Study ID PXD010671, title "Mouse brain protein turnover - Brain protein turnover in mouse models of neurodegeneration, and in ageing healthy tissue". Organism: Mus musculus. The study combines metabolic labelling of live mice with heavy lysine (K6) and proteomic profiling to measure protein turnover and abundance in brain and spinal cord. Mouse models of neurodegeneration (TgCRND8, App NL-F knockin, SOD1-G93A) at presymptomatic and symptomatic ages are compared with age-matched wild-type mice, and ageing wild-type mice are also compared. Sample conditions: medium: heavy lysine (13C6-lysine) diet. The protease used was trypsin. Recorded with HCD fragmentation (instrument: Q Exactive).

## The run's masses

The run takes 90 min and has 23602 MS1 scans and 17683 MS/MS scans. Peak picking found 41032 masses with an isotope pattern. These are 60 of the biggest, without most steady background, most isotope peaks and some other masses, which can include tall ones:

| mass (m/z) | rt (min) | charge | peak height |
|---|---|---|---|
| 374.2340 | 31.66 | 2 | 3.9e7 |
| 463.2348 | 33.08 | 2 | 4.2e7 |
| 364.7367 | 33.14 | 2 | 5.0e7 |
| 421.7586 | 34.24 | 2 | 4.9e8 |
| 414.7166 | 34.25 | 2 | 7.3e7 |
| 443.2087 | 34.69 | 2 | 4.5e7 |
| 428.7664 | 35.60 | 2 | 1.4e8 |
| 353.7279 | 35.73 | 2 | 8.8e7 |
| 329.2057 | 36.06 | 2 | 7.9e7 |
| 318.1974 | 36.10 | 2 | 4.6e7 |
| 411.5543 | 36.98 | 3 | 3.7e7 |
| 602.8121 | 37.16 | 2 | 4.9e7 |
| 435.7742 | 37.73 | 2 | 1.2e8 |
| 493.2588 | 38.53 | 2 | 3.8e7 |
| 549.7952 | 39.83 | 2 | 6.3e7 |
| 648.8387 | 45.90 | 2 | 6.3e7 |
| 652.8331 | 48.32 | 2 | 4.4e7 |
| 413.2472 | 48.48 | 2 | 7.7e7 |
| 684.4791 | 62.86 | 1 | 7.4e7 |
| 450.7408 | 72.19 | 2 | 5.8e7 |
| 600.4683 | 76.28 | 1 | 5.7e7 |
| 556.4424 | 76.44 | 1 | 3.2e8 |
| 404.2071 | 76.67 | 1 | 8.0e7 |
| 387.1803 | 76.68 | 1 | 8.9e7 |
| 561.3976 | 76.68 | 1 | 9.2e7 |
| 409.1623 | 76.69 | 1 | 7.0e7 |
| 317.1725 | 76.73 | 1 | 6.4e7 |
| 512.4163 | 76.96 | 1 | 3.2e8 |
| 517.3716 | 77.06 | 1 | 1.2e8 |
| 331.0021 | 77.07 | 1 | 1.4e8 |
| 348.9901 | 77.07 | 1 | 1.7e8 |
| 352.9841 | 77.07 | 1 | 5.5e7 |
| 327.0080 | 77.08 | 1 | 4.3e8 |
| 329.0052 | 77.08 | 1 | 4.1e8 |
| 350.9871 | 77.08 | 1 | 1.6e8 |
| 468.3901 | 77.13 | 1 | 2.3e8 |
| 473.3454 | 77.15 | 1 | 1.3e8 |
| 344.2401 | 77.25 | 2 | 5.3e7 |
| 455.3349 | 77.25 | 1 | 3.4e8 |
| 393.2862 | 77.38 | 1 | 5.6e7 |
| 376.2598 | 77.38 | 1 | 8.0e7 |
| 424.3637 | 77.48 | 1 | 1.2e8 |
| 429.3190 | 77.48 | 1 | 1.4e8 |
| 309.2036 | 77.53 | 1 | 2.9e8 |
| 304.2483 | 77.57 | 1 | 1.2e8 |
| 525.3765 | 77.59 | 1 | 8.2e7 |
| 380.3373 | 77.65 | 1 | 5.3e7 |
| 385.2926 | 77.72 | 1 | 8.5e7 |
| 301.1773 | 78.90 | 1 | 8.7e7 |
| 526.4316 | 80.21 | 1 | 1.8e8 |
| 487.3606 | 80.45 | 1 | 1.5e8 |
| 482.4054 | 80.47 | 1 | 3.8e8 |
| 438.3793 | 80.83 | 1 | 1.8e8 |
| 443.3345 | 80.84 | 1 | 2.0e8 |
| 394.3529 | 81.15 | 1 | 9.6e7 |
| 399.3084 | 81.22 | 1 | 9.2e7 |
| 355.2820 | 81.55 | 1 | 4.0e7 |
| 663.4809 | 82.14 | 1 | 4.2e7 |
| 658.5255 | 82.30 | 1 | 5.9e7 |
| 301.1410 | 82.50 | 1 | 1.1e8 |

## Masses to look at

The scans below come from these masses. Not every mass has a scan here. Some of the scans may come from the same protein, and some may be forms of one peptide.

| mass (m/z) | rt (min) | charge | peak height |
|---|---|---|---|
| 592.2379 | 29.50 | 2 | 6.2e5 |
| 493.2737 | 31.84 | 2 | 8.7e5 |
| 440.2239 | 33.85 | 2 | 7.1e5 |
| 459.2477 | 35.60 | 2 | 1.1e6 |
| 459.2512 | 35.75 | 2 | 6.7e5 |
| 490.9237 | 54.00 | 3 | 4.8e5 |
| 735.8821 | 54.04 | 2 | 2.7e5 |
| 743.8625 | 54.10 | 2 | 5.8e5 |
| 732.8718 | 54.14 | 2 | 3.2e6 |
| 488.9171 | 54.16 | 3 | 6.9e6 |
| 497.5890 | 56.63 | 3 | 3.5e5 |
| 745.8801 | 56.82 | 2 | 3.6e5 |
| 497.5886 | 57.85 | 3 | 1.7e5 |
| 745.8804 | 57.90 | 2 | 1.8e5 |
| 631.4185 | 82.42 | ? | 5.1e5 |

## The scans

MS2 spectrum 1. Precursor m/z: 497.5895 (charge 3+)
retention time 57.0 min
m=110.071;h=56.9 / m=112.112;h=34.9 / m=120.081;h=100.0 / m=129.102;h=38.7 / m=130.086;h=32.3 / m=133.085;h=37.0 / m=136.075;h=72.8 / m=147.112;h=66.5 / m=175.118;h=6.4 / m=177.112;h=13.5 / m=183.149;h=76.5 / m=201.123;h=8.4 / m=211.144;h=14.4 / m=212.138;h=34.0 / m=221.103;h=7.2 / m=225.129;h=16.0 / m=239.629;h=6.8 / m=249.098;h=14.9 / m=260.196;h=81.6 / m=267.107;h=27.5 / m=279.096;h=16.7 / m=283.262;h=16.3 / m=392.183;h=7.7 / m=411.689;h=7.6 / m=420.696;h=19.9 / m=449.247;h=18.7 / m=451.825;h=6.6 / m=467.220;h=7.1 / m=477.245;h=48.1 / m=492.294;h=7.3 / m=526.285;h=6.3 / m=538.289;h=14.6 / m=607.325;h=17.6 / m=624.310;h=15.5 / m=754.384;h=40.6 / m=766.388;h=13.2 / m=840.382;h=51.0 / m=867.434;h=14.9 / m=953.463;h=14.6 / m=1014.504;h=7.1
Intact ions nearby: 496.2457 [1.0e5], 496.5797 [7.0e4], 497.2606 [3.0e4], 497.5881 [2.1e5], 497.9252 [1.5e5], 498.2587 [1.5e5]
Assigned peaks: y1 at 147.11; y2 at 260.20; y4 at 538.29; y6 at 766.39; y7 at 867.43; y8 at 1014.50; b2 at 211.14; b4 at 477.25; b5 at 624.31; b7 at 840.38; b7++ at 420.70; b8 at 953.46; y1-H2O at 129.10; y1-NH3 at 130.09; b7-H2O++ at 411.69; a2 at 183.15; a4 at 449.25; int(EH-H2O) at 249.10; int(EH) at 267.11; int(YD) at 279.10; int(DLY) at 392.18; imm(H) at 110.07; imm(F) at 120.08; imm(Y) at 136.08
Putative peptide: (+26.02)-ALEHFTDLYDIK [0.85] / something else [0.15]
From: Clathrin heavy chain 1 (Cltc, Q68FD5)

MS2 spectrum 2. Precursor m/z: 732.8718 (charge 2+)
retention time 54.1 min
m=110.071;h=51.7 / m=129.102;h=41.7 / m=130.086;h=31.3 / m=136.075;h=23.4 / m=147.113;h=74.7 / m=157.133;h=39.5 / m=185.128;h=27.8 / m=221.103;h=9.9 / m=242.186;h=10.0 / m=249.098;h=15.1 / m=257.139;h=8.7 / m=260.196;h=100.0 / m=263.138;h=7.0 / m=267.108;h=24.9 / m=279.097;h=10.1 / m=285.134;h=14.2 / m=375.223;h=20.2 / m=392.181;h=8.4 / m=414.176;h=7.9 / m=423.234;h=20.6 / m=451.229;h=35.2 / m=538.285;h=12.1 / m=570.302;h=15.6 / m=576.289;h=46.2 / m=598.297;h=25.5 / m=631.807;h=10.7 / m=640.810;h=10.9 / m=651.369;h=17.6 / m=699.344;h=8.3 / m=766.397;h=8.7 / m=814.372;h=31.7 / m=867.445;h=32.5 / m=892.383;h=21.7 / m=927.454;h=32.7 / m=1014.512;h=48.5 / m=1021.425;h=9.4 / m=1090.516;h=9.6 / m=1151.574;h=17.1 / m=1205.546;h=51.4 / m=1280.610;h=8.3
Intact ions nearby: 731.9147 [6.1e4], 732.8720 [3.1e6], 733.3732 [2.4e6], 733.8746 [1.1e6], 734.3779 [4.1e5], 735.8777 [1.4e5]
Relative to scan 1, this peptide measures about 26.02 Da lighter. Shared peaks include scan 1's y1, y2, y4, y6, y7 and y8. Shifted by that mass: that scan's b2 to 185.13, b4 to 451.23, b5 to 598.30, b7 to 814.37, b8 to 927.45.
Assigned peaks: y1 at 147.11; y2 at 260.20; y3 at 375.22; y4 at 538.29; y5 at 651.37; y6 at 766.40; y7 at 867.45; y8 at 1014.51; y9 at 1151.57; y9++ at 576.29; y10 at 1280.61; y10++ at 640.81; b2 at 185.13; b4 at 451.23; b5 at 598.30; b6 at 699.34; b7 at 814.37; b8 at 927.45; b9 at 1090.52; b10 at 1205.55; y1-H2O at 129.10; y1-NH3 at 130.09; y2-H2O at 242.19; y10-H2O++ at 631.81; a2 at 157.13; a4 at 423.23; a5 at 570.30; int(EH-H2O) at 249.10; int(HF-CO) at 257.14; int(EH) at 267.11; int(YD) at 279.10; int(HF) at 285.13; int(DLY) at 392.18; int(EHF) at 414.18; imm(H) at 110.07; imm(Y) at 136.08
Putative peptide: ALEHFTDLYDIK [0.99]
From: Clathrin heavy chain 1 (Cltc, Q68FD5)

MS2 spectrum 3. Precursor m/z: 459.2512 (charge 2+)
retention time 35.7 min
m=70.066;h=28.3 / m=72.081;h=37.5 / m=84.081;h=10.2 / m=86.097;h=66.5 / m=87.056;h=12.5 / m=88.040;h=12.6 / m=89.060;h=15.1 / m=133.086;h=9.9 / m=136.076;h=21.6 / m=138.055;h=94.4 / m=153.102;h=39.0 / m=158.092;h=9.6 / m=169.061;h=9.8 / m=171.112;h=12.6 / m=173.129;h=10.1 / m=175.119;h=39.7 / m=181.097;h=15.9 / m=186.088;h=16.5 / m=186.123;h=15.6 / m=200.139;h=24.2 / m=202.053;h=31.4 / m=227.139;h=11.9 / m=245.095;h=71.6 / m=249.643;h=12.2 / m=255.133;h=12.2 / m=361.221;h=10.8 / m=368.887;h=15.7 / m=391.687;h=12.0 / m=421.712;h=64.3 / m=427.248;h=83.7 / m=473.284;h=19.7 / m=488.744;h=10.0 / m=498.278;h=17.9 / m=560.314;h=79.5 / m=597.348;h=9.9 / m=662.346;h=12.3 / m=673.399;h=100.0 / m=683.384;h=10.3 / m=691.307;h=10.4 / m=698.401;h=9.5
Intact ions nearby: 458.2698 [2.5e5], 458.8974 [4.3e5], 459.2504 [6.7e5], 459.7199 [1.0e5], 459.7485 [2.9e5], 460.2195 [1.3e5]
Assigned peaks: y1 at 175.12; y4 at 473.28; y5 at 560.31; y6 at 673.40; b2 at 245.10; y1-NH3 at 158.09; b2-CH4SO at 181.10; a1 at 70.07; parent-CH4SO++ at 427.25; imm(L/I) at 86.10; imm(N) at 87.06
Putative peptide: (+26.02)-AM(+15.99)LSANIR [0.85] / something else [0.15]
From: Clathrin heavy chain 1 (Cltc, Q68FD5)

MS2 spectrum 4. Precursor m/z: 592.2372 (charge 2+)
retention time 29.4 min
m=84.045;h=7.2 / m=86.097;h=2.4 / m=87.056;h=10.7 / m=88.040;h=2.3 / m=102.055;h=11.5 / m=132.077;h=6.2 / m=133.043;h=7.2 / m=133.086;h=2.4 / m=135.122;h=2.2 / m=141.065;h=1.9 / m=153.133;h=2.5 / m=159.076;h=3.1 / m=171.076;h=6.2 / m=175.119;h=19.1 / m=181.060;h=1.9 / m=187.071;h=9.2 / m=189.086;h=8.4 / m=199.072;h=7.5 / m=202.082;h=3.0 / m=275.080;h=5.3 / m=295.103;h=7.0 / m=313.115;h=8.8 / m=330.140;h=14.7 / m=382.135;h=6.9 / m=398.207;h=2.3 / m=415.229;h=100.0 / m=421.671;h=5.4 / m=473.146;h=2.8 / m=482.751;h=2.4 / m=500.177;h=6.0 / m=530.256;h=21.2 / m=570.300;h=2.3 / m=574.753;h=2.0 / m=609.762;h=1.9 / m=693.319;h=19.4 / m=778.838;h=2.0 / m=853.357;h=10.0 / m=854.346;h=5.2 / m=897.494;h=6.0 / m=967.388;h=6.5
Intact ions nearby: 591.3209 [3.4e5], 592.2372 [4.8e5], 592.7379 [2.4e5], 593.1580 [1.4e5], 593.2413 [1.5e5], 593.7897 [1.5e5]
Assigned peaks: y1 at 175.12; y3 at 415.23; y4 at 530.26; y5 at 693.32; y6 at 853.36; y7 at 967.39; y3-NH3 at 398.21; b2-H2O at 199.07; b3-H2O at 313.12; b4-H2O at 473.15; a1 at 102.06; a2 at 189.09; int(SN) at 202.08; int(NC(+57.02)) at 275.08; imm(E-H2O) at 84.05; imm(N) at 87.06; imm(D) at 88.04; imm(C(cam)) at 133.04
Putative peptide: ESNC(+57.02)YDPE(+14.02)R [0.90]
From: Clathrin heavy chain 1 (Cltc, Q68FD5)

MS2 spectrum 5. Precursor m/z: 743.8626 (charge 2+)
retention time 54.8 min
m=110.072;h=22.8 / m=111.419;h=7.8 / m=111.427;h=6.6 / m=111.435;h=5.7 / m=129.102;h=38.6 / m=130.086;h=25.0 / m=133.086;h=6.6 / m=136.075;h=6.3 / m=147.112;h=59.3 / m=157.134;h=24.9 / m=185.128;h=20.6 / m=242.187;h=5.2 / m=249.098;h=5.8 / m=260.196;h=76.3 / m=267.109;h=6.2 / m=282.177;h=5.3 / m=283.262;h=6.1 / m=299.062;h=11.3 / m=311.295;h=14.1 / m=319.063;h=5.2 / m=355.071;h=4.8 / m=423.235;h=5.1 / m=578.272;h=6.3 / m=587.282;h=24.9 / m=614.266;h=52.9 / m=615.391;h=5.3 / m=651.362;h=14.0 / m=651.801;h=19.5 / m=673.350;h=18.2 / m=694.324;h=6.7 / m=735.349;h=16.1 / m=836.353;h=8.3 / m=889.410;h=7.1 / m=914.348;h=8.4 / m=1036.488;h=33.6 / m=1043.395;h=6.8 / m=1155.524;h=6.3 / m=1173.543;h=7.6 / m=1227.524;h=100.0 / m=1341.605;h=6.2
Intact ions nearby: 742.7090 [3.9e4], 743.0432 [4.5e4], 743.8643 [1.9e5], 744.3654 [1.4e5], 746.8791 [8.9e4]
Relative to scan 2, the neutral mass is about 21.98 Da heavier. Recurring here: scan 2's b2, y1 and y2. Shifted by that mass, divided by the ion's charge: that scan's b7 to 836.35, b10 to 1227.52, y8 to 1036.49, y9 to 1173.54, y9++ to 587.28.
Assigned peaks: y1 at 147.11; y2 at 260.20; y8 at 1036.49; y9 at 1173.54; y9++ at 587.28; y10++ at 651.80; b2 at 185.13; b7 at 836.35; b10 at 1227.52; b10++ at 614.27; y1-H2O at 129.10; y1-NH3 at 130.09; y2-H2O at 242.19; y9-H2O++ at 578.27; a2 at 157.13; parent-NH3++ at 735.35; int(EH-H2O) at 249.10; int(EH) at 267.11; imm(H) at 110.07; imm(Y) at 136.08
Putative peptide: ALEHFTDLYDIK plus a sodium ion in place of a proton (+21.982 Da), site not determined [0.90]
From: Clathrin heavy chain 1 (Cltc, Q68FD5)

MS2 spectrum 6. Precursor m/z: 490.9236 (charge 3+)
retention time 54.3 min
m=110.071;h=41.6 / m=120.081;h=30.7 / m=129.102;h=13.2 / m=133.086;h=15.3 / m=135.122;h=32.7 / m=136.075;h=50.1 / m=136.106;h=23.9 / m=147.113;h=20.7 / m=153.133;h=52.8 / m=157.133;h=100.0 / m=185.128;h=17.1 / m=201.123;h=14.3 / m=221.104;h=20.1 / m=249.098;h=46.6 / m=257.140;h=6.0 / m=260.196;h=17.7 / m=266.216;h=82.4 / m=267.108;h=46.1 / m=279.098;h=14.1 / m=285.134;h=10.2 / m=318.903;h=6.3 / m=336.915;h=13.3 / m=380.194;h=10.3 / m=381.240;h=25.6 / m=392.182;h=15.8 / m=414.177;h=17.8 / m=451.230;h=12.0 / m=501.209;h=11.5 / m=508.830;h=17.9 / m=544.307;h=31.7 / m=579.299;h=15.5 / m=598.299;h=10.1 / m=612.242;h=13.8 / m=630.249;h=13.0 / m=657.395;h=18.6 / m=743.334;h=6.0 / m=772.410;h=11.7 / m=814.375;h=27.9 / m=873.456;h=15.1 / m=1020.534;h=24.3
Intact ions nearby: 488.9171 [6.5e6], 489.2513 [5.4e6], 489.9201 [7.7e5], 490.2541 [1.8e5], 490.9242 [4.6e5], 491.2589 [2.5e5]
Relative to scan 2, the neutral mass is about 6.02 Da heavier. Recurring here: scan 2's b2, b4, b5 and b7. Moved by the same mass: scan 2's y1 to 153.13, y2 to 266.22, y3 to 381.24, y4 to 544.31, y5 to 657.40.
Assigned peaks: y1 at 153.13; y2 at 266.22; y3 at 381.24; y4 at 544.31; y5 at 657.40; y6 at 772.41; y8 at 1020.53; y9++ at 579.30; b2 at 185.13; b4 at 451.23; b5 at 598.30; b7 at 814.38; y1-H2O at 135.12; y1-NH3 at 136.11; a2 at 157.13; int(EH-H2O) at 249.10; int(HF-CO) at 257.14; int(EH) at 267.11; int(YD) at 279.10; int(HF) at 285.13; int(LEH) at 380.19; int(DLY) at 392.18; int(EHF) at 414.18; int(HFTD) at 501.21; imm(H) at 110.07; imm(F) at 120.08; imm(Y) at 136.08
Putative peptide: ALEHFTDLYDIK(+6.02) [0.99]
From: Clathrin heavy chain 1 (Cltc, Q68FD5)

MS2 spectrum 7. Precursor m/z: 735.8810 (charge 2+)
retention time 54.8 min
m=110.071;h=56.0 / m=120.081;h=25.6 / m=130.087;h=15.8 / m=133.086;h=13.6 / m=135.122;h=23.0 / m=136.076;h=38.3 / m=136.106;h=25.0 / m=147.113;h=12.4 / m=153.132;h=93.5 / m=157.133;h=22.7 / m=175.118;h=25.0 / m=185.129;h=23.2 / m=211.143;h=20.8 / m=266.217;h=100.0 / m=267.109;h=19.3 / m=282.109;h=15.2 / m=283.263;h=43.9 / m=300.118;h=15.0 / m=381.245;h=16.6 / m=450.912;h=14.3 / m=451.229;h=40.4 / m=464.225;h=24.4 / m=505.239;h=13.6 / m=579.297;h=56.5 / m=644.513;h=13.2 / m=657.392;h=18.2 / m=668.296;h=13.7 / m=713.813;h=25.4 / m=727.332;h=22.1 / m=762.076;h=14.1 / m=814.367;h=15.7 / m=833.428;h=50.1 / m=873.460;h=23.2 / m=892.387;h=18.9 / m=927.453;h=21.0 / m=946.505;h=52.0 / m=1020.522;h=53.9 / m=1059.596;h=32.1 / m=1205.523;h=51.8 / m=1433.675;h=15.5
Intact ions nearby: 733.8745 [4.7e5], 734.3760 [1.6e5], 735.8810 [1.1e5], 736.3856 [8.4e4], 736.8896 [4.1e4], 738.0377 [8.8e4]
Same neutral mass as scan 6, at another charge. Shared peaks include that scan's b4, b7, y1, y2, y3, y5, y8 and y9++.
Assigned peaks: y1 at 153.13; y2 at 266.22; y3 at 381.25; y5 at 657.39; y7 at 873.46; y8 at 1020.52; y9++ at 579.30; b2 at 185.13; b4 at 451.23; b7 at 814.37; b8 at 927.45; b8++ at 464.23; y1-H2O at 135.12; y1-NH3 at 136.11; a2 at 157.13; int(EH) at 267.11; imm(H) at 110.07; imm(F) at 120.08; imm(Y) at 136.08
Putative peptide: ALEHFTDLYDIK(+6.02) [0.99]
From: Clathrin heavy chain 1 (Cltc, Q68FD5)

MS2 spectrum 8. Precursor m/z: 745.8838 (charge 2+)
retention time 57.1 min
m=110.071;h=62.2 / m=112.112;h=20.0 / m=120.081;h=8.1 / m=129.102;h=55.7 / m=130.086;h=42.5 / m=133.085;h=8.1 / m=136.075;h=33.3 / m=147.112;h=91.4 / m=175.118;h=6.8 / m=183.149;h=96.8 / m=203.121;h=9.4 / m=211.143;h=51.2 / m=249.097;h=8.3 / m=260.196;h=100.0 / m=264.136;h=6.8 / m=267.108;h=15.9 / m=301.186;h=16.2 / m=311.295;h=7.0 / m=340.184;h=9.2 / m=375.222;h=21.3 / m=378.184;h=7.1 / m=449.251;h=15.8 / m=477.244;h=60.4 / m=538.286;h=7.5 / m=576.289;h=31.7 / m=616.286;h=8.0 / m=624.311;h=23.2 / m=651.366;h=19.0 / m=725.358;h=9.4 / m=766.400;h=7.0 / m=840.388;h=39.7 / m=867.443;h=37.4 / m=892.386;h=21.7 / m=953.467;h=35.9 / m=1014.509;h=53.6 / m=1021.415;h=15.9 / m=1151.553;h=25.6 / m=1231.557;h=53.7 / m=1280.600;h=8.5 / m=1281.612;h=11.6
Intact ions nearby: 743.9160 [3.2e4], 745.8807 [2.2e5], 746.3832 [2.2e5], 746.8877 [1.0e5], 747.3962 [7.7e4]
The same neutral mass as scan 1, in a different charge state and at about the same time. Shared peaks include scan 1's b7, b8, y1, y2, y4, y6, y7 and y8.
Assigned peaks: y1 at 147.11; y2 at 260.20; y3 at 375.22; y4 at 538.29; y5 at 651.37; y6 at 766.40; y7 at 867.44; y8 at 1014.51; y9++ at 576.29; y10 at 1280.60; b2 at 211.14; b3 at 340.18; b4 at 477.24; b5 at 624.31; b6 at 725.36; b7 at 840.39; b8 at 953.47; b10 at 1231.56; b10++ at 616.29; y1-H2O at 129.10; y1-NH3 at 130.09; a2 at 183.15; a4 at 449.25; int(EH-H2O) at 249.10; int(EH) at 267.11; imm(H) at 110.07; imm(F) at 120.08; imm(Y) at 136.08; y10 isotope at 1281.61
Putative peptide: (+26.02)-ALEHFTDLYDIK [0.85] / something else [0.15]
From: Clathrin heavy chain 1 (Cltc, Q68FD5)

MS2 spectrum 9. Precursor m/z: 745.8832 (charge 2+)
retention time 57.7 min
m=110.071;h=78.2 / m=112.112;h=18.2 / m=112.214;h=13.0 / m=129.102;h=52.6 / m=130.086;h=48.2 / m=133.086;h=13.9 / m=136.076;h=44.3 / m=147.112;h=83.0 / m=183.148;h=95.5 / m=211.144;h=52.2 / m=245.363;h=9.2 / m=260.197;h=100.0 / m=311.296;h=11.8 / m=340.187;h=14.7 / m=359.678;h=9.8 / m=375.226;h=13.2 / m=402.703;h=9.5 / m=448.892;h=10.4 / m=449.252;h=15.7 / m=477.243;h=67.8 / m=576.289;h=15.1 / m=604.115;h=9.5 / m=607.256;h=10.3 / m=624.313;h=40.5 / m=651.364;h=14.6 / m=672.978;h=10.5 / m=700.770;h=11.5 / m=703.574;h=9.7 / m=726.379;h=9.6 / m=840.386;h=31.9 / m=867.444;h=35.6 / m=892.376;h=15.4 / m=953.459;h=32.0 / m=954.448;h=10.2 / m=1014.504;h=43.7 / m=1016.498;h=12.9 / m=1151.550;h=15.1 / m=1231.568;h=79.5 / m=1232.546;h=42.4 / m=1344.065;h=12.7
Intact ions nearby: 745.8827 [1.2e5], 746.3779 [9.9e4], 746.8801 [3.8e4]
The same precursor as scan 8. The peaks in common include that scan's b10, y1, y2, y3, y5, y7, y8 and y9++.
Assigned peaks: y1 at 147.11; y2 at 260.20; y3 at 375.23; y5 at 651.36; y7 at 867.44; y8 at 1014.50; y9++ at 576.29; b2 at 211.14; b3 at 340.19; b4 at 477.24; b5 at 624.31; b7 at 840.39; b8 at 953.46; b10 at 1231.57; y1-H2O at 129.10; y1-NH3 at 130.09; a2 at 183.15; a4 at 449.25; imm(H) at 110.07; imm(Y) at 136.08
Putative peptide: (+26.02)-ALEHFTDLYDIK [0.85] / something else [0.15]
From: Clathrin heavy chain 1 (Cltc, Q68FD5)

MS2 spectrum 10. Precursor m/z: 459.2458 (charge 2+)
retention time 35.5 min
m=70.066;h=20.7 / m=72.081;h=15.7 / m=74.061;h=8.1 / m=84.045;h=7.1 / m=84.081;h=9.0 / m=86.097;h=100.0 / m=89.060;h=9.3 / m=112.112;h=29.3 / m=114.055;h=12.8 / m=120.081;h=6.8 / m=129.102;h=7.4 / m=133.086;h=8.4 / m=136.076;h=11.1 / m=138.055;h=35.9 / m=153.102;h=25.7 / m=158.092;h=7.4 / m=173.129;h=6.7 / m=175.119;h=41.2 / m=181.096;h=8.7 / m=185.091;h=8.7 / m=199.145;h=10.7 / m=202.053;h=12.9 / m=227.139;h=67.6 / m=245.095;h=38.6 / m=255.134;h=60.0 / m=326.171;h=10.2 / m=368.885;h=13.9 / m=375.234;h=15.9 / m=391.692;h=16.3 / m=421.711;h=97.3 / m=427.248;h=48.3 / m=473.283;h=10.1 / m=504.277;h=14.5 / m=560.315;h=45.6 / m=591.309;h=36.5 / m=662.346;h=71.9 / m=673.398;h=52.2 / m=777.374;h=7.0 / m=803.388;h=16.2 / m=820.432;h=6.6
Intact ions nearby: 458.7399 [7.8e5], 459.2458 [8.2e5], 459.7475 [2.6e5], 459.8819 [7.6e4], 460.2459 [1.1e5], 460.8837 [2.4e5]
The same precursor as scan 3 and at about the same time. A modification may sit on another residue here, which would move the fragments between the two sites. The peaks in common include scan 3's b2, y1, y4, y5 and y6.
Assigned peaks: y1 at 175.12; y4 at 473.28; y5 at 560.32; y6 at 673.40; b1 at 114.06; b2 at 245.10; y1-NH3 at 158.09; imm(L/I) at 86.10
Putative peptide: (+42.01)-AMLSANIR [0.85] / something else [0.15]
From: Clathrin heavy chain 1 (Cltc, Q68FD5)

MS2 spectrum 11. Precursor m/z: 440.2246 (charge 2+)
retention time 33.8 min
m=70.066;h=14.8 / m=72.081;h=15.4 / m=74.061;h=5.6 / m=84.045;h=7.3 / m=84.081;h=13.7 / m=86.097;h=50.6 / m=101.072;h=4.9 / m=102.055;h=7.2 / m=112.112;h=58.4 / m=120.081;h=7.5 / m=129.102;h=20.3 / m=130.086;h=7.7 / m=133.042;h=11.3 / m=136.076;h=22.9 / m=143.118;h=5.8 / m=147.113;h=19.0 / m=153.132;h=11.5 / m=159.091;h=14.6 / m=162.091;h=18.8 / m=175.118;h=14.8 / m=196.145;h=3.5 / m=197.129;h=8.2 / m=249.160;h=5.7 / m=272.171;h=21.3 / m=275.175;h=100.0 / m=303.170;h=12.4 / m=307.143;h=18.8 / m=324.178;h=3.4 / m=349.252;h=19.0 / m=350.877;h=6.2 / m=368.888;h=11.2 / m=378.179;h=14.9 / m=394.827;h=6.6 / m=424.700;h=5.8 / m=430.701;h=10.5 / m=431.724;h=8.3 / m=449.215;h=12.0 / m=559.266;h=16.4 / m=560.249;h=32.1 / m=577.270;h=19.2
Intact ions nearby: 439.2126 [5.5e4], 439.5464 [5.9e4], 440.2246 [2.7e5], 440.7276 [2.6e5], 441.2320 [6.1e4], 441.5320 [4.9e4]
Assigned peaks: y1 at 147.11; y2 at 307.14; y3 at 378.18; y4 at 449.22; y5 at 577.27; b2 at 303.17; y1-H2O at 129.10; y1-NH3 at 130.09; y5-NH3 at 560.25; a1 at 162.09; a2 at 275.18; imm(Q-NH3) at 84.05; imm(K-NH3) at 84.08; imm(L/I) at 86.10; imm(Q) at 101.07; imm(C(cam)) at 133.04; imm(Y) at 136.08
Putative peptide: (+26.02)-YIQAAC(+57.02)K [0.80] / something else [0.20]
From: Clathrin heavy chain 1 (Cltc, Q68FD5), if the peptide is right

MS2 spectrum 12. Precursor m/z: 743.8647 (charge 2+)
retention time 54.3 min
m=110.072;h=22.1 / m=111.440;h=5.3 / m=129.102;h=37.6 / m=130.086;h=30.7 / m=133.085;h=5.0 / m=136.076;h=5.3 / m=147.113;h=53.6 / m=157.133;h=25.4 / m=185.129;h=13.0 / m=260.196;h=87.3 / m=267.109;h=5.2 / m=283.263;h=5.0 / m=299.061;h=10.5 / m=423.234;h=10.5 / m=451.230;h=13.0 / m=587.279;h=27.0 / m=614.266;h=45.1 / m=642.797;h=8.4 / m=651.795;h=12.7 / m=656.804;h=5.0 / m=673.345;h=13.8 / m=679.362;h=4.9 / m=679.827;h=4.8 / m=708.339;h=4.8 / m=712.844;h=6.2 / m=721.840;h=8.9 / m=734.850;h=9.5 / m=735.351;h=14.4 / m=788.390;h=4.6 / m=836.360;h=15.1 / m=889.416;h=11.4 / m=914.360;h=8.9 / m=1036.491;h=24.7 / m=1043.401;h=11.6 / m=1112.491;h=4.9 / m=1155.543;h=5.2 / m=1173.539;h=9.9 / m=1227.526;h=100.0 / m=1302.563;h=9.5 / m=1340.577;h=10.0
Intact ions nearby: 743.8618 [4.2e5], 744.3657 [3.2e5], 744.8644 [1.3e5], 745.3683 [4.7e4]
The same precursor as scan 5. The peaks in common include that scan's b10, b10++, y1, y2, y8, y9, y9++ and y10++.
Assigned peaks: y1 at 147.11; y2 at 260.20; y6 at 788.39; y7 at 889.42; y8 at 1036.49; y9 at 1173.54; y9++ at 587.28; y10++ at 651.80; y11++ at 708.34; b2 at 185.13; b4 at 451.23; b7 at 836.36; b9 at 1112.49; b10 at 1227.53; b10++ at 614.27; y1-H2O at 129.10; y1-NH3 at 130.09; y9-H2O at 1155.54; y10-H2O++ at 642.80; a2 at 157.13; a4 at 423.23; parent-H2O++ at 734.85; parent-NH3++ at 735.35; int(EH) at 267.11; imm(H) at 110.07; imm(Y) at 136.08
Putative peptide: ALEHFTDLYDIK + a sodium ion in place of a proton (+21.982 Da) (site open) [0.90]
From: Clathrin heavy chain 1 (Cltc, Q68FD5)

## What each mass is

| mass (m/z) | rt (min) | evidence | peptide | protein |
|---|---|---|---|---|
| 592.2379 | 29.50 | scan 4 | ESNC(+57.02)YDPE(+14.02)R | Cltc |
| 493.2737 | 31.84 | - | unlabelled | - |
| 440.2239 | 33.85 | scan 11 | (+26.02)-YIQAAC(+57.02)K (uncertain) | Cltc, if the peptide is right |
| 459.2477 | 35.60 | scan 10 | (+42.01)-AMLSANIR | Cltc |
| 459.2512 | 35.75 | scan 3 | (+26.02)-AM(+15.99)LSANIR | Cltc |
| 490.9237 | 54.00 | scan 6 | ALEHFTDLYDIK(+6.02) | Cltc |
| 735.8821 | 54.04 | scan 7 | ALEHFTDLYDIK(+6.02) | Cltc |
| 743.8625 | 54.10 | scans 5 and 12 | ALEHFTDLYDIK plus a sodium ion in place of a proton (+21.982 Da), site not determined | Cltc |
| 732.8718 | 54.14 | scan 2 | ALEHFTDLYDIK | Cltc |
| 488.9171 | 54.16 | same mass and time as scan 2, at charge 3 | ALEHFTDLYDIK | Cltc |
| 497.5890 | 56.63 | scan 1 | (+26.02)-ALEHFTDLYDIK | Cltc |
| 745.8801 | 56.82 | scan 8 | (+26.02)-ALEHFTDLYDIK | Cltc |
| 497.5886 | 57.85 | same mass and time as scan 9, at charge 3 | (+26.02)-ALEHFTDLYDIK | Cltc |
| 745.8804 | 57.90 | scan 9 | (+26.02)-ALEHFTDLYDIK | Cltc |
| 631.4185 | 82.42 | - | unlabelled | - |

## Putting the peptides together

- Scans 1, 2, 3, 4, 5, 6, 7, 8, 9, 10 and 12: 3 peptides of Clathrin heavy chain 1 (Cltc, Q68FD5). These scans cover residues 626-637, 669-676 and 750-758 of its 1675 residues. Scan 11 may belong here too.